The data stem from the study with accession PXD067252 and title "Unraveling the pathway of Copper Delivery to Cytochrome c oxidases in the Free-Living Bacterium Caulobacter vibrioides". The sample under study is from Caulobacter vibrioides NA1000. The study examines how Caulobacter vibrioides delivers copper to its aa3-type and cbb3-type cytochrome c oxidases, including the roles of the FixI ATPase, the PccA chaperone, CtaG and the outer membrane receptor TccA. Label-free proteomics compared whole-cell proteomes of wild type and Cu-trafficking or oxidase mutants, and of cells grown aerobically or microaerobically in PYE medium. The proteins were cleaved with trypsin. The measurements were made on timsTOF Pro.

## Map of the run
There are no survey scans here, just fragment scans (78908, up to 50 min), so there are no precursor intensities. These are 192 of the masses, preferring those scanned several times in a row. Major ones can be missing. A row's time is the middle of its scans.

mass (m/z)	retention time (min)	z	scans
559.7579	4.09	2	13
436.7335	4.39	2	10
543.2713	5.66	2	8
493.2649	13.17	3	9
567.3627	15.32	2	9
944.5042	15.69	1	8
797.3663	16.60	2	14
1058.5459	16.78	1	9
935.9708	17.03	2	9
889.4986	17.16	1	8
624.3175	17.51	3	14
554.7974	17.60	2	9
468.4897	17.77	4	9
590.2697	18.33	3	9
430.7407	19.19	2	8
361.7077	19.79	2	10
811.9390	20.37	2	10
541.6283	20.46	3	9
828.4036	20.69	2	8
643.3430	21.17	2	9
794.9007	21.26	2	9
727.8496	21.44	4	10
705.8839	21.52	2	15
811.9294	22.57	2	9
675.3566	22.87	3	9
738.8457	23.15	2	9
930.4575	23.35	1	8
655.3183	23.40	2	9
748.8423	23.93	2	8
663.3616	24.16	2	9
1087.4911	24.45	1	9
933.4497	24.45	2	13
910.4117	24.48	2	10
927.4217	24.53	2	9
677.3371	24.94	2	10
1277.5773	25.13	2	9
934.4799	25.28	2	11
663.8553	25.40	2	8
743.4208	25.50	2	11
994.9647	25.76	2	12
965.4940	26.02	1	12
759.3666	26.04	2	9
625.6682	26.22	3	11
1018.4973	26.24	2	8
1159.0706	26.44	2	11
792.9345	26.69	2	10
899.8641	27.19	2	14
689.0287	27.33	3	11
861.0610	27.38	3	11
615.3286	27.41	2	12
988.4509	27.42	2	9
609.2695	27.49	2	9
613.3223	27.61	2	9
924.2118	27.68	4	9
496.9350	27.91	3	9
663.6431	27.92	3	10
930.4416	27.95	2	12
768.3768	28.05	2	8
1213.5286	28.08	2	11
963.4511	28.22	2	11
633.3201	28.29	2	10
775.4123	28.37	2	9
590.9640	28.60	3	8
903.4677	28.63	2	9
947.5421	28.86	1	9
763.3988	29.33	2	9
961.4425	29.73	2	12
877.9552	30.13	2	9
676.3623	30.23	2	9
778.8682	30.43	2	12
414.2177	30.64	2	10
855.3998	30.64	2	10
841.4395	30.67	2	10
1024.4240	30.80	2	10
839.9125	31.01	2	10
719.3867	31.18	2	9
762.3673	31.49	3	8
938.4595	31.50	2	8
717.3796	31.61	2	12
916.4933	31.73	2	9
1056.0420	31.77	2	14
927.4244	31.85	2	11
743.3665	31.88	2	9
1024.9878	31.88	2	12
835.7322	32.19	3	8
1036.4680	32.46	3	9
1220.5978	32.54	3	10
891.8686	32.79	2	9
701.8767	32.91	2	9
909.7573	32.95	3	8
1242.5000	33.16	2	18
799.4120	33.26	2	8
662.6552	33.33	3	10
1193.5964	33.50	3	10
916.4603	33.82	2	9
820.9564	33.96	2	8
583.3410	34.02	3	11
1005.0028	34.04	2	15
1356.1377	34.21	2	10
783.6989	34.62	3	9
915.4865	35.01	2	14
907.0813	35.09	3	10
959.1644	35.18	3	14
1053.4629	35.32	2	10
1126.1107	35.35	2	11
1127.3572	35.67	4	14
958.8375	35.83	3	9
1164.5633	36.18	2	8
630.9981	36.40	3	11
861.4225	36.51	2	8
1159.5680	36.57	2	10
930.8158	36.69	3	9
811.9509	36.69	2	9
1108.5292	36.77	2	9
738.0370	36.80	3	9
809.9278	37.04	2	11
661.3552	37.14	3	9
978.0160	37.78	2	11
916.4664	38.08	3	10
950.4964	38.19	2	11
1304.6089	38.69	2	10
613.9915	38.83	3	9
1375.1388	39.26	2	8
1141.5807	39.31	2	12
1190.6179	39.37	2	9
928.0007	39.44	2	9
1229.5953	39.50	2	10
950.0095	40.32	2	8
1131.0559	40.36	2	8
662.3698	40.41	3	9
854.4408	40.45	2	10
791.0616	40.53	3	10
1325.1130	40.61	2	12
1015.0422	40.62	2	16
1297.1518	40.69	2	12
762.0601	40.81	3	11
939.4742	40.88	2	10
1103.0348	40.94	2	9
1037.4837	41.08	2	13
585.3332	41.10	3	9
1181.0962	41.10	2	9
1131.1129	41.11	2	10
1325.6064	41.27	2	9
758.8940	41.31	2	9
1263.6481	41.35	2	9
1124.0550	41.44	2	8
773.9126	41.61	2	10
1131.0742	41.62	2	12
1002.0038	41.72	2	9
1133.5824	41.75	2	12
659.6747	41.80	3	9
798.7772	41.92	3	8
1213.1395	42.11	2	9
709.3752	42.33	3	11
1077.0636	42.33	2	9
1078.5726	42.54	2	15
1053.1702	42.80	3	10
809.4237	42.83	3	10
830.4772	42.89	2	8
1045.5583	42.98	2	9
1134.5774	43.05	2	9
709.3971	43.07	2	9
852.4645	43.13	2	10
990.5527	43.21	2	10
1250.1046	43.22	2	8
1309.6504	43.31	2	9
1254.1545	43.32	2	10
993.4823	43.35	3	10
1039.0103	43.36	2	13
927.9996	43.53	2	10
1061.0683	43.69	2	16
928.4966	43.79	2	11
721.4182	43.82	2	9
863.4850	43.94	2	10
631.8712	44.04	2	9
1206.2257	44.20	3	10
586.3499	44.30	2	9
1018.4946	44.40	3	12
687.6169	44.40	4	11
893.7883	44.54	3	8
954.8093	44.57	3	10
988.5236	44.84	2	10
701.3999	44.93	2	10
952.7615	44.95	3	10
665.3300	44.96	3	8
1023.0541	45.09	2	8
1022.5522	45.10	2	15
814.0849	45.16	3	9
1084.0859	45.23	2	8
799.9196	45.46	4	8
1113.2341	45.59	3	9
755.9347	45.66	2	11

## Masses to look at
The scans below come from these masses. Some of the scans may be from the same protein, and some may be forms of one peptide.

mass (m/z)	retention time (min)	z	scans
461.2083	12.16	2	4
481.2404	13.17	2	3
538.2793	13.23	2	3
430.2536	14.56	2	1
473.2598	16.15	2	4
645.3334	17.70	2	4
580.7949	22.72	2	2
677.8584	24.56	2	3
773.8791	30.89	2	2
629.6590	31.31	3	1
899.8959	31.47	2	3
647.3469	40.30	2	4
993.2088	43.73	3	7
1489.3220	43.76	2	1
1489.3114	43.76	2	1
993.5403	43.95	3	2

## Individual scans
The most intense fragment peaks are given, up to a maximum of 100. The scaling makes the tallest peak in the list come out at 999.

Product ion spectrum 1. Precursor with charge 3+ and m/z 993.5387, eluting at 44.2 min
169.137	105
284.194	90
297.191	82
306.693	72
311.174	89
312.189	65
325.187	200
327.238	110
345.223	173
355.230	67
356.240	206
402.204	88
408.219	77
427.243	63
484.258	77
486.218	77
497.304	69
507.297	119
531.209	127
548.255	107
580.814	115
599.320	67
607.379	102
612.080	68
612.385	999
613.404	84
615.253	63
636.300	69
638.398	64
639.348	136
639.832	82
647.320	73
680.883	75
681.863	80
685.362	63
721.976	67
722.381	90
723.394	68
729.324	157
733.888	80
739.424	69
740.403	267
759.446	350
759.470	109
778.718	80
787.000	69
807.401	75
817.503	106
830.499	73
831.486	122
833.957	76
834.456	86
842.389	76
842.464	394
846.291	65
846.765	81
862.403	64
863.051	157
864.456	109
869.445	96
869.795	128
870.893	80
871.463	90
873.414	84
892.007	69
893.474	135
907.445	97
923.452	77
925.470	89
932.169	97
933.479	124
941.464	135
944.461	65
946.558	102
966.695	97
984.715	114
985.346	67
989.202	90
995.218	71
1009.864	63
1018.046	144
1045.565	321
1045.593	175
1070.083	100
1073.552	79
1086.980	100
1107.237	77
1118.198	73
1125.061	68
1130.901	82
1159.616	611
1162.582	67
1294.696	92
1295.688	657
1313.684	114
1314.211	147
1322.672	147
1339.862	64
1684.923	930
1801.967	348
Labelled peaks:
- 284.194: b3
- 306.693: y6 2+
- 325.187: PVQ internal
- 327.238: a4
- 345.223: y3
- 355.230: b4
- 612.385: y6
- 759.446: y7
- 830.499: y8
- 833.957: y16-NH3 2+
- 834.456: y16-NH3 2+ M+1
- 842.464: y16 2+
- 892.007: y17 2+
- 1045.565: y10
- 1070.083: y20 2+
- 1159.616: y11
- 1294.696: b13
- 1801.967: b18-NH3
Proposed peptides:
#1 AVLAPGTQTENLVPVQTVNTNAFPVAGIR with an M+1 precursor (30%)
#2 AVLAPGTQ[Deamidated]TENLVPVQTVNTNAFPVAGIR (30%)
#3 AVLAPGTQTEN[Deamidated]LVPVQTVNTNAFPVAGIR (25%)
#4 another sequence or form (15%)
Protein: TonB-dependent outer membrane receptor (CCNA_01034, A0A0H3C8G9)

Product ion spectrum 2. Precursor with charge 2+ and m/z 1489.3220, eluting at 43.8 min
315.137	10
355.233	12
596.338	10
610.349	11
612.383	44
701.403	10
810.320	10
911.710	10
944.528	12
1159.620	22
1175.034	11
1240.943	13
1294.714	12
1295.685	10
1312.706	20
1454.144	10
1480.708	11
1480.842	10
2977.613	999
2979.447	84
Labelled peaks:
- 355.233: b4
- 610.349: b7
- 612.383: y6
- 944.528: y9
- 1159.620: y11
- 2977.613: p
Proposed peptides:
#1 AVLAPGTQTENLVPVQTVNTNAFPVAGIR (60%)
#2 another sequence or form (40%)
Protein: TonB-dependent outer membrane receptor (CCNA_01034, A0A0H3C8G9), if the peptide is right

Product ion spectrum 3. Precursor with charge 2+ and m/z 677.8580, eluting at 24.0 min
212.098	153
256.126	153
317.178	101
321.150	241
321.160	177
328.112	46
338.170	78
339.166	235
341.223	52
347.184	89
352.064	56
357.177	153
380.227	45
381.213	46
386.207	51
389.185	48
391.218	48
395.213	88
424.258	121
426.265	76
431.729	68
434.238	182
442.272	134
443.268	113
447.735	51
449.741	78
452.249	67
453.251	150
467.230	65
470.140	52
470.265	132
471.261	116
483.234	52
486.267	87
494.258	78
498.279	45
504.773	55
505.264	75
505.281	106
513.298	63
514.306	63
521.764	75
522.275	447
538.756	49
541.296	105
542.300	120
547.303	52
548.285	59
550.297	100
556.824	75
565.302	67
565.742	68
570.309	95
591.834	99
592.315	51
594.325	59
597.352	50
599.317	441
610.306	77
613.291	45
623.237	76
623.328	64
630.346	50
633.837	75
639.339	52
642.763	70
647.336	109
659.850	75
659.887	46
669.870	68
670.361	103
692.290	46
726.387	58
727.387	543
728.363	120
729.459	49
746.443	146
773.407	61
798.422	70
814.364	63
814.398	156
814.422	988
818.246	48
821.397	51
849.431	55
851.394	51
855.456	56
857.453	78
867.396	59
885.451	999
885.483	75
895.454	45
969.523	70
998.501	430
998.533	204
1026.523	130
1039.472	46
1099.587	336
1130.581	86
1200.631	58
Labelled peaks:
- 256.126: b3
- 339.166: b4-H2O
- 357.177: b4
- 386.207: y3
- 452.249: b5-H2O
- 470.265: b5
- 483.234: y4-NH3
- 541.296: b6
- 550.297: y11 2+
- 592.315: y12-NH3 2+
- 599.317: y5
- 670.361: y6
- 727.387: y7
- 814.422: y8
- 855.456: b10
- 885.451: y9
- 998.533: y10
- 1099.587: y11
- 1200.631: y12
Proposed peptides:
#1 GPTTLASGAVNPNR (99%)
Protein: TonB-dependent outer membrane receptor (CCNA_01034, A0A0H3C8G9)

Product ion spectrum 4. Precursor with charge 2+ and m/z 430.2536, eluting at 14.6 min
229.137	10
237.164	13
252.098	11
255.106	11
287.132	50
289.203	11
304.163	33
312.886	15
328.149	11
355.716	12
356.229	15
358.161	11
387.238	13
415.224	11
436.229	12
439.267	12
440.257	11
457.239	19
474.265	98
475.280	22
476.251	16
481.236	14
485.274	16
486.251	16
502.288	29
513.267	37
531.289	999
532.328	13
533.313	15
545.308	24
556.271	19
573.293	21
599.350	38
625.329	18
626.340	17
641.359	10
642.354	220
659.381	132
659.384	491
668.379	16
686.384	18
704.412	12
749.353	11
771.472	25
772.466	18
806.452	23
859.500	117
Labelled peaks:
- 287.132: y2-NH3
- 304.163: y2
- 356.229: LKGG internal
- 457.239: y4-NH3
- 474.265: y4
- 531.289: y5
- 642.354: y6-NH3
- 659.384: y6
- 772.466: y7
- 859.500: p
Proposed peptides:
#1 SLKGGLER (99%)
Protein: TonB-dependent outer membrane receptor (CCNA_01034, A0A0H3C8G9)

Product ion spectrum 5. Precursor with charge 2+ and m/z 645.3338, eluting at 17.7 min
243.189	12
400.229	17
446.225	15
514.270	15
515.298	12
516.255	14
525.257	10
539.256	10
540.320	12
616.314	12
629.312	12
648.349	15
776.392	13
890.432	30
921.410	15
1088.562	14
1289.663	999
Labelled peaks:
- 400.229: y3
- 514.270: y4
- 515.298: b4-NH3
- 539.256: y8 2+
- 776.392: b6
- 890.432: b7
- 921.410: y7
- 1289.663: p
Proposed peptides:
#1 VLRYDENPQR (90%)
Protein: TonB-dependent outer membrane receptor (CCNA_01034, A0A0H3C8G9)

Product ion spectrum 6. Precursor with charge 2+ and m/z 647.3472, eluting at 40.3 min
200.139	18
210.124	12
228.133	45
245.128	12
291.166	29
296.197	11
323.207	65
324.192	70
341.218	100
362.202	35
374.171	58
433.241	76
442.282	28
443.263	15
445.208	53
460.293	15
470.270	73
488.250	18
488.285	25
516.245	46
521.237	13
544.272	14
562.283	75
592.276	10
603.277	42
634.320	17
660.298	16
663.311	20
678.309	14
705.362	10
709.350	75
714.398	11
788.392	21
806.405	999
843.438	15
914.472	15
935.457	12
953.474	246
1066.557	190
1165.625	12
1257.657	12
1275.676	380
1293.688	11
Labelled peaks:
- 200.139: a2
- 210.124: b2-H2O
- 228.133: b2
- 245.128: FP internal
- 291.166: y3
- 323.207: b3-H2O
- 324.192: b3-NH3
- 341.218: b3
- 362.202: y4
- 374.171: PFE internal
- 433.241: y5
- 445.208: PFEA internal
- 460.293: a4
- 488.285: b4
- 516.245: PFEAA internal
- 521.237: FPFE internal
- 544.272: y6-H2O
- 562.283: y6
- 603.277: PFEAAS internal
- 709.350: y7
- 714.398: b6-H2O
- 788.392: y8-H2O
- 806.405: y8
- 843.438: b7-H2O
- 914.472: b8-H2O
- 935.457: y9-H2O
- 953.474: y9
- 1066.557: y10
- 1165.625: y11
- 1293.688: p
Proposed peptides:
#1 QVLFPFEAASGK (99%)
Protein: TonB-dependent outer membrane receptor (CCNA_01034, A0A0H3C8G9)

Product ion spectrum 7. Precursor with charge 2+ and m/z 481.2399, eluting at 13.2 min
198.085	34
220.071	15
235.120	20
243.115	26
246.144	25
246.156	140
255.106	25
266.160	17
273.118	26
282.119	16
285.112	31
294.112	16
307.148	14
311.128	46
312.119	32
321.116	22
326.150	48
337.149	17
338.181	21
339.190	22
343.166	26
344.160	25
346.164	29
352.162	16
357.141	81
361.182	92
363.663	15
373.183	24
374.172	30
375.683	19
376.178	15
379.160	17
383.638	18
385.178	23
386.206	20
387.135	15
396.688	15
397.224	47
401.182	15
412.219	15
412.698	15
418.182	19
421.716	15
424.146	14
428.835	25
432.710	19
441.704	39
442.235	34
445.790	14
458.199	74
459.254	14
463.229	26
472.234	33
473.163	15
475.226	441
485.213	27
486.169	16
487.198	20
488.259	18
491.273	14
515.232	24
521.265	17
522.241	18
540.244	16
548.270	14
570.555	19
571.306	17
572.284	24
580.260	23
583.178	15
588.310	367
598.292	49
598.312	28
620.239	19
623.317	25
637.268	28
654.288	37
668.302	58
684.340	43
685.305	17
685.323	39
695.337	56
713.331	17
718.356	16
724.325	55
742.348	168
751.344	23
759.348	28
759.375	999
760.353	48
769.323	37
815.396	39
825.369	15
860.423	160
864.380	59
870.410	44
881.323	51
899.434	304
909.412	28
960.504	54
Labelled peaks:
- 246.156: y2
- 255.106: TGN-H2O internal
- 273.118: TGN internal
- 344.160: y3-NH3
- 357.141: b4-NH3
- 361.182: y3
- 386.206: TGNL internal
- 458.199: y4-NH3
- 472.234: p-H2O 2+
- 475.226: y4
- 588.310: y5
- 684.340: y6-H2O
- 685.323: y6-NH3
- 742.348: y7-NH3
- 759.375: y7
- 860.423: y8
Proposed peptides:
#1 TTGNLNDAR (99%)
Protein: TonB-dependent outer membrane receptor (CCNA_01034, A0A0H3C8G9)

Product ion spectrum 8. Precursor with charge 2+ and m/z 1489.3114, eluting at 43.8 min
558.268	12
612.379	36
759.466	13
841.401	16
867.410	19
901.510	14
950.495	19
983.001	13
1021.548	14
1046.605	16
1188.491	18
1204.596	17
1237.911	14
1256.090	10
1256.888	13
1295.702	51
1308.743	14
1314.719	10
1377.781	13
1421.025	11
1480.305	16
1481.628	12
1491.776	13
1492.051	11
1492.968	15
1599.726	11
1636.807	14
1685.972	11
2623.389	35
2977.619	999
Labelled peaks:
- 612.379: y6
- 759.466: y7
- 950.495: b10-H2O
- 1480.305: p-H2O 2+
- 2623.389: y25
- 2977.619: p
Proposed peptides:
#1 AVLAPGTQTENLVPVQTVNTNAFPVAGIR (60%)
#2 another sequence or form (40%)
Protein: TonB-dependent outer membrane receptor (CCNA_01034, A0A0H3C8G9), if the peptide is right

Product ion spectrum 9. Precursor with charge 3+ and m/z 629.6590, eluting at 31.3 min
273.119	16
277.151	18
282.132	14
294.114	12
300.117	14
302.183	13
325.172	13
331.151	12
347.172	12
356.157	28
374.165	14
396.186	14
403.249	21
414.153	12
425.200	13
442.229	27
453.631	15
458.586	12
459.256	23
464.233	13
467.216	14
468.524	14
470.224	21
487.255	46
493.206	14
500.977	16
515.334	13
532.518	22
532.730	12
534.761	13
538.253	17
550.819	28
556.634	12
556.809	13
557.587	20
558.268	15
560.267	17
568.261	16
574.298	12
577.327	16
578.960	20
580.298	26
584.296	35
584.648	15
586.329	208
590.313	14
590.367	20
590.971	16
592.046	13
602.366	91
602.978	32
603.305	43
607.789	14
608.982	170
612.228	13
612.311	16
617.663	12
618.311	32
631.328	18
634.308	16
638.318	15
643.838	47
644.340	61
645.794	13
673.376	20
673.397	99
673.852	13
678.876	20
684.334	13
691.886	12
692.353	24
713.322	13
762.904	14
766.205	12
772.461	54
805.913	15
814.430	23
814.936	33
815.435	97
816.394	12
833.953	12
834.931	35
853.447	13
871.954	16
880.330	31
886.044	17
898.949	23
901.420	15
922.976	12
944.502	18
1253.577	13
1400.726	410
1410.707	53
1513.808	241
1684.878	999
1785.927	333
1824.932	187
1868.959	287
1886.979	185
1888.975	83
Relative to scan 7, this peptide measures about 925.49 Da heavier. Shifted by that mass: scan 7's y4 to 1400.726 (y13 here), y5 to 1513.808 (y14 here), y7 to 1684.878 (y16 here), y8 to 1785.927 (y17 here).
Labelled peaks:
- 273.119: TGN internal
- 356.157: b4-H2O
- 374.165: b4
- 459.256: a5
- 470.224: b5-NH3
- 487.255: b5
- 515.334: y4
- 550.819: y10 2+
- 558.268: b11 2+
- 577.327: y11-H2O 2+
- 586.329: y11 2+
- 602.366: y5
- 607.789: b12 2+
- 634.308: b13-H2O 2+
- 643.838: y12 2+
- 644.340: y12 2+ M+1
- 673.397: y6
- 692.353: y13-NH3 2+
- 772.461: y7
- 805.913: y15-NH3 2+
- 814.430: y15 2+
- 814.936: y15 2+ M+1
- 944.502: y9
- 1400.726: y13
- 1513.808: y14
- 1684.878: y16
- 1785.927: y17
- 1886.979: p
Proposed peptides:
#1 TTGNLNDARGDVASLNLR (99%)
Protein: TonB-dependent outer membrane receptor (CCNA_01034, A0A0H3C8G9)

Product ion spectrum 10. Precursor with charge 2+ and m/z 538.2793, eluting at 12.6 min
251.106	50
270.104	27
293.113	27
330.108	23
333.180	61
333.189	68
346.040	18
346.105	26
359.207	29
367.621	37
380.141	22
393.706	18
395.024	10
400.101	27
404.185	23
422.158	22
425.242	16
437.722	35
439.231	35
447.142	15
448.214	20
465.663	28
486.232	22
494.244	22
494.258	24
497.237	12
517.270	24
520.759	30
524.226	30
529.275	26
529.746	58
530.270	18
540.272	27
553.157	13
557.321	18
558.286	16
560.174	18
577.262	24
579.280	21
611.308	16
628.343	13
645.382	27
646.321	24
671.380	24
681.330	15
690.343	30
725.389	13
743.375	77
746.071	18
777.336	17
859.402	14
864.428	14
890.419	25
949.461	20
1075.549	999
Labelled peaks:
- 333.189: y3
- 448.214: y4
- 494.244: y9-NH3 2+
- 529.275: p-H2O 2+
- 577.262: y5
- 611.308: b6-NH3
- 628.343: b6
- 690.343: y6
- 743.375: b7
- 1075.549: p
Proposed peptides:
#1 AGTRLEDGTR (90%)
Protein: TonB-dependent outer membrane receptor (CCNA_01034, A0A0H3C8G9)

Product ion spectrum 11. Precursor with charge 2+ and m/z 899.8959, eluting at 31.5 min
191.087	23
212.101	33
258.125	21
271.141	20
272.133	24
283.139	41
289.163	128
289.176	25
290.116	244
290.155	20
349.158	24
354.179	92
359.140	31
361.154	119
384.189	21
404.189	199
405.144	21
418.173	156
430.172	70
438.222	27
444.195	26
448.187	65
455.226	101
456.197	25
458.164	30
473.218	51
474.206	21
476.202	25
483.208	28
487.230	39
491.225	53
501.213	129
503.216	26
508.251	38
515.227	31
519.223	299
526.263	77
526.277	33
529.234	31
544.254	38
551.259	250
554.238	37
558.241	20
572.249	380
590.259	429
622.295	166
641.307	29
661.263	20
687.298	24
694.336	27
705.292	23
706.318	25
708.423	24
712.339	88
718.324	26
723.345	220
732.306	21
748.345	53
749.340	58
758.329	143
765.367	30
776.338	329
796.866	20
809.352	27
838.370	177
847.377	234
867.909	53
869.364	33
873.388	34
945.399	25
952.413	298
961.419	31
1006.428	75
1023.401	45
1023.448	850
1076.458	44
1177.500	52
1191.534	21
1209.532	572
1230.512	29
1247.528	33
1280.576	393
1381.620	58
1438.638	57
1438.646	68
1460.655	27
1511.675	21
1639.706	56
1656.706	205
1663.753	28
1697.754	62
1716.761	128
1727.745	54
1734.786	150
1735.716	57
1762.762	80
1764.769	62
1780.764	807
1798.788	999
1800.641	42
Labelled peaks:
- 258.125: AW internal
- 272.133: y2-NH3
- 289.163: y2
- 290.116: b3
- 354.179: b5-CH4SO
- 361.154: b4
- 404.189: y3
- 418.173: b5
- 455.226: b6-CH4SO
- 491.225: a6
- 501.213: b6-H2O
- 503.216: y9-H2O 2+
- 519.223: b6
- 526.263: b7-CH4SO
- 551.259: y4
- 572.249: b7-H2O
- 590.259: b7
- 622.295: y5
- 706.318: y6-NH3
- 712.339: b8-CH4SO
- 723.345: y6
- 748.345: a8
- 758.329: b8-H2O
- 776.338: b8
- 838.370: y7
- 847.377: b9
- 952.413: y8
- 961.419: b10
- 1006.428: y9-NH3
- 1023.448: y9
- 1076.458: b11
- 1177.500: b12
- 1209.532: y10
- 1230.512: b13-H2O
- 1280.576: y11
- 1381.620: y12
- 1438.638: y13
- 1656.706: y15
- 1663.753: y16-CH4SO
- 1727.745: y16
- 1798.788: p
Proposed peptides:
#1 AAM[Oxidation]AGTAWANDTAFDNR (99%)
Protein: TonB-dependent outer membrane receptor (CCNA_01034, A0A0H3C8G9)

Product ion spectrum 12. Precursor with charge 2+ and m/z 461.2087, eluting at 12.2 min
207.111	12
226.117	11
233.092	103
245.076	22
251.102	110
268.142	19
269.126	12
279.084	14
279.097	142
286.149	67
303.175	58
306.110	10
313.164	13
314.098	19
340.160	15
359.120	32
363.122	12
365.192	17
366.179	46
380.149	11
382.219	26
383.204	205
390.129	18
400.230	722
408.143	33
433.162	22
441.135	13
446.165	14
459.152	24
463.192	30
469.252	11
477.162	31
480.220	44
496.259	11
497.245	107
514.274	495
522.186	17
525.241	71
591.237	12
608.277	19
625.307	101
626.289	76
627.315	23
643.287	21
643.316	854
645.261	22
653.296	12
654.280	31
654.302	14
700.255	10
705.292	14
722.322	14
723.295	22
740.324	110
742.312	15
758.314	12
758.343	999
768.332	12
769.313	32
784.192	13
Compared with scan 5, the neutral mass is about 368.25 Da lighter. The peaks in common include scan 5's y3 and y4. Moved by the same mass: that scan's b6 to 408.143 (b3 here), b7 to 522.186 (b4 here).
Labelled peaks:
- 226.117: PQ internal
- 245.076: DE internal
- 251.102: a2
- 279.097: b2
- 286.149: y2-NH3
- 303.175: y2
- 340.160: NPQ internal
- 359.120: DEN internal
- 380.149: a3
- 382.219: y3-H2O
- 383.204: y3-NH3
- 390.129: b3-H2O
- 400.230: y3
- 408.143: b3
- 496.259: y4-H2O
- 497.245: y4-NH3
- 514.274: y4
- 522.186: b4
- 625.307: y5-H2O
- 626.289: y5-NH3
- 643.316: y5
- 740.324: y6-H2O
- 758.343: y6
Proposed peptides:
#1 YDENPQR (99%)
Protein: TonB-dependent outer membrane receptor (CCNA_01034, A0A0H3C8G9)

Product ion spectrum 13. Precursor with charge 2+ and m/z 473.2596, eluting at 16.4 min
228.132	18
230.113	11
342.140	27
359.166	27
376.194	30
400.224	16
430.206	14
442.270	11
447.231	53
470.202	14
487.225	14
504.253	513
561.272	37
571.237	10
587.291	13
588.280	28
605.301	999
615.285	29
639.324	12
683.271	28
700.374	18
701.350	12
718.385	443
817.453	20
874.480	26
Labelled peaks:
- 228.132: b3
- 230.113: TGA internal
- 359.166: y3-NH3
- 376.194: y3
- 400.224: y8-H2O 2+
- 430.206: y4-NH3
- 442.270: b5
- 447.231: y4
- 487.225: y5-NH3
- 504.253: y5
- 587.291: y6-H2O
- 605.301: y6
- 700.374: y7-H2O
- 718.385: y7
- 817.453: y8
- 874.480: y9
Proposed peptides:
#1 AGVITGANSR (99%)
Protein: TonB-dependent outer membrane receptor (CCNA_01034, A0A0H3C8G9)

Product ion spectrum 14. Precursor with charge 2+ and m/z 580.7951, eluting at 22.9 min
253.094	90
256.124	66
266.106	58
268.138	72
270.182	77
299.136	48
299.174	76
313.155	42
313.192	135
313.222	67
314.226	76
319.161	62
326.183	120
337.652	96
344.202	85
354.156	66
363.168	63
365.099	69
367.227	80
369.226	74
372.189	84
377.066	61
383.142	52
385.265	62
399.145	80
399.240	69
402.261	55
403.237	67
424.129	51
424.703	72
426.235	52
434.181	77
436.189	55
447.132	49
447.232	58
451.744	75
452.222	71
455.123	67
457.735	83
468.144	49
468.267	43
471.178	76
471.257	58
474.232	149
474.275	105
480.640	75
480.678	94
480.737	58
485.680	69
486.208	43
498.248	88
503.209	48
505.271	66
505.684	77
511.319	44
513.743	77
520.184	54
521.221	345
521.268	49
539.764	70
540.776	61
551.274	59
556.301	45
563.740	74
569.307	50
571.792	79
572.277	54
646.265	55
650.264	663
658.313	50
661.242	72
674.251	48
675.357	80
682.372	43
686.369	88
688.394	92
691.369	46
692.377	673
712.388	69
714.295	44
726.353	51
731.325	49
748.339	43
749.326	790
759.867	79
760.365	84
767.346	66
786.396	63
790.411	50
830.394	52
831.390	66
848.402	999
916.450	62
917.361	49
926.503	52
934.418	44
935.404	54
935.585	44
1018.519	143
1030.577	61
Labelled peaks:
- 270.182: GLV internal
- 313.192: b4
- 319.161: y3
- 424.703: y8 2+
- 434.181: y4
- 503.209: y5-H2O
- 511.319: b6
- 521.221: y5
- 571.792: p-H2O 2+
- 572.277: p-NH3 2+
- 650.264: y6
- 731.325: y7-H2O
- 749.326: y7
- 830.394: y8-H2O
- 831.390: y8-NH3
- 848.402: y8
- 1018.519: y10
Proposed peptides:
#1 AAGLVVQ[Deamidated]SDDGK (99%)
Protein: TonB-dependent outer membrane receptor (CCNA_01034, A0A0H3C8G9)

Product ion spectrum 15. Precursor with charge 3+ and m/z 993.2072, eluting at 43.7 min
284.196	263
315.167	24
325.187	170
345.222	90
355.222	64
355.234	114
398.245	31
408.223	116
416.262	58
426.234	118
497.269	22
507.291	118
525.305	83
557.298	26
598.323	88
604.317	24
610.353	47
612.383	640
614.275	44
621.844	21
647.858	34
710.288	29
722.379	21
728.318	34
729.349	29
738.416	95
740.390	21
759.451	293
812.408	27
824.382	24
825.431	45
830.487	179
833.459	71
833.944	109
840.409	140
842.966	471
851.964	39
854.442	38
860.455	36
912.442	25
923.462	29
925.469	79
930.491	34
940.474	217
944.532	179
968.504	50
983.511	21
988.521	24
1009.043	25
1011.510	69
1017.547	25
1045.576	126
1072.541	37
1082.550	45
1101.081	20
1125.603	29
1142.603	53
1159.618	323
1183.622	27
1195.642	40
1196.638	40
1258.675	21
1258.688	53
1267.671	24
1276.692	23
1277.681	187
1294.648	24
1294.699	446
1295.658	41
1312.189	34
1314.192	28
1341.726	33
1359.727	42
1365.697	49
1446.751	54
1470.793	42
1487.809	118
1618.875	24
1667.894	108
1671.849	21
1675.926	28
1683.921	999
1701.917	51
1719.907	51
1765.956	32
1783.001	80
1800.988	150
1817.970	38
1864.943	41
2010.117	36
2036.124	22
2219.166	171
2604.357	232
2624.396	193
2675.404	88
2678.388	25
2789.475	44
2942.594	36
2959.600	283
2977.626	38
Labelled peaks:
- 284.196: b3
- 315.167: TVN internal
- 325.187: PVQ internal
- 345.222: y3
- 355.234: b4
- 416.262: y4
- 426.234: PVQT internal
- 525.305: PVQTV internal
- 610.353: b7
- 612.383: y6
- 614.275: PGTQTE internal
- 738.416: b8
- 759.451: y7
- 830.487: y8
- 833.459: y16-H2O 2+
- 833.944: y16-NH3 2+
- 944.532: y9
- 968.504: b10
- 1045.576: y10
- 1082.550: b11
- 1142.603: y11-NH3
- 1159.618: y11
- 1195.642: b12
- 1196.638: b12 M+1
- 1258.688: y12
- 1276.692: b13-H2O
- 1277.681: b13-NH3
- 1294.699: b13
- 1312.189: y25 2+
- 1341.726: y13-H2O
- 1359.727: y13
- 1487.809: y14
- 1618.875: b16
- 1683.921: y16
- 1701.917: b17-H2O
- 1719.907: b17
- 1765.956: y17-NH3
- 1783.001: y17
- 1800.988: b18-H2O
- 2010.117: y19
- 2219.166: b22
- 2789.475: y27-H2O
- 2977.626: p
Proposed peptides:
#1 AVLAPGTQTENLVPVQTVNTNAFPVAGIR (99%)
Protein: TonB-dependent outer membrane receptor (CCNA_01034, A0A0H3C8G9)

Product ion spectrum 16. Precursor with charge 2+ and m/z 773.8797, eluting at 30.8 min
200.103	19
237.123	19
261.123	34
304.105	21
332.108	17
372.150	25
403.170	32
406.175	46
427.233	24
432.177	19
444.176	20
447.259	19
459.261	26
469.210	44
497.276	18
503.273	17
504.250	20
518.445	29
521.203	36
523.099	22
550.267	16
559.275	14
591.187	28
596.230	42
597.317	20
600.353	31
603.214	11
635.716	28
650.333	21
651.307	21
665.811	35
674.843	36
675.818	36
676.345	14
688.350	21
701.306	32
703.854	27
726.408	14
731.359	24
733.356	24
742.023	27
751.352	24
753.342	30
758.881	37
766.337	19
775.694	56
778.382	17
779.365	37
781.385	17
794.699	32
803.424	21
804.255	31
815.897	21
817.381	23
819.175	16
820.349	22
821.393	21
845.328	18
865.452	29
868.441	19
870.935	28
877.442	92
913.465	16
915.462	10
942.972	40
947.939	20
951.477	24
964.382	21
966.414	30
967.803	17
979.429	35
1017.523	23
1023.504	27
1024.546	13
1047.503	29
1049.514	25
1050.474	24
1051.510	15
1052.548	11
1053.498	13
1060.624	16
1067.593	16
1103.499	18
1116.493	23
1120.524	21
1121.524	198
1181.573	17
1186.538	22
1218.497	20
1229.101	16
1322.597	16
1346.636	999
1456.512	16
Labelled peaks: no ion series assigned
Proposed peptides: no confident match

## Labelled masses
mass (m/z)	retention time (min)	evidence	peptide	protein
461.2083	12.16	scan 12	YDENPQR	TonB-dependent outer membrane receptor (A0A0H3C8G9)
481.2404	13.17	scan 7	TTGNLNDAR	TonB-dependent outer membrane receptor (A0A0H3C8G9)
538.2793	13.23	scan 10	AGTRLEDGTR	TonB-dependent outer membrane receptor (A0A0H3C8G9)
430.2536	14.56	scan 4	SLKGGLER	TonB-dependent outer membrane receptor (A0A0H3C8G9)
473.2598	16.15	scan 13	AGVITGANSR	TonB-dependent outer membrane receptor (A0A0H3C8G9)
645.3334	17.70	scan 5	VLRYDENPQR	TonB-dependent outer membrane receptor (A0A0H3C8G9)
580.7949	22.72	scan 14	AAGLVVQ[Deamidated]SDDGK	TonB-dependent outer membrane receptor (A0A0H3C8G9)
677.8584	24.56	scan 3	GPTTLASGAVNPNR	TonB-dependent outer membrane receptor (A0A0H3C8G9)
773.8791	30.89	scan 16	unassigned	-
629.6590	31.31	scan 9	TTGNLNDARGDVASLNLR	TonB-dependent outer membrane receptor (A0A0H3C8G9)
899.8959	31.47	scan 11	AAM[Oxidation]AGTAWANDTAFDNR	TonB-dependent outer membrane receptor (A0A0H3C8G9)
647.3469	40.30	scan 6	QVLFPFEAASGK	TonB-dependent outer membrane receptor (A0A0H3C8G9)
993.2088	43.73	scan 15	AVLAPGTQTENLVPVQTVNTNAFPVAGIR	TonB-dependent outer membrane receptor (A0A0H3C8G9)
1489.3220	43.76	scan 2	AVLAPGTQTENLVPVQTVNTNAFPVAGIR (uncertain)	TonB-dependent outer membrane receptor (A0A0H3C8G9), if the peptide is right
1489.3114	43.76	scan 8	AVLAPGTQTENLVPVQTVNTNAFPVAGIR (uncertain)	TonB-dependent outer membrane receptor (A0A0H3C8G9), if the peptide is right
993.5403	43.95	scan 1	AVLAPGTQTENLVPVQTVNTNAFPVAGIR with an M+1 precursor (modification uncertain)	TonB-dependent outer membrane receptor (A0A0H3C8G9)

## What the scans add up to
- Scans 1, 3, 4, 5, 6, 7, 9, 10, 11, 12, 13, 14 and 15: 12 peptides of TonB-dependent outer membrane receptor (CCNA_01034, A0A0H3C8G9). These scans cover residues 57-68, 89-100, 186-203, 219-247, 303-312, 340-356, 412-439 and 493-506 of its 1094 residues. Scans 2 and 8 may belong here too.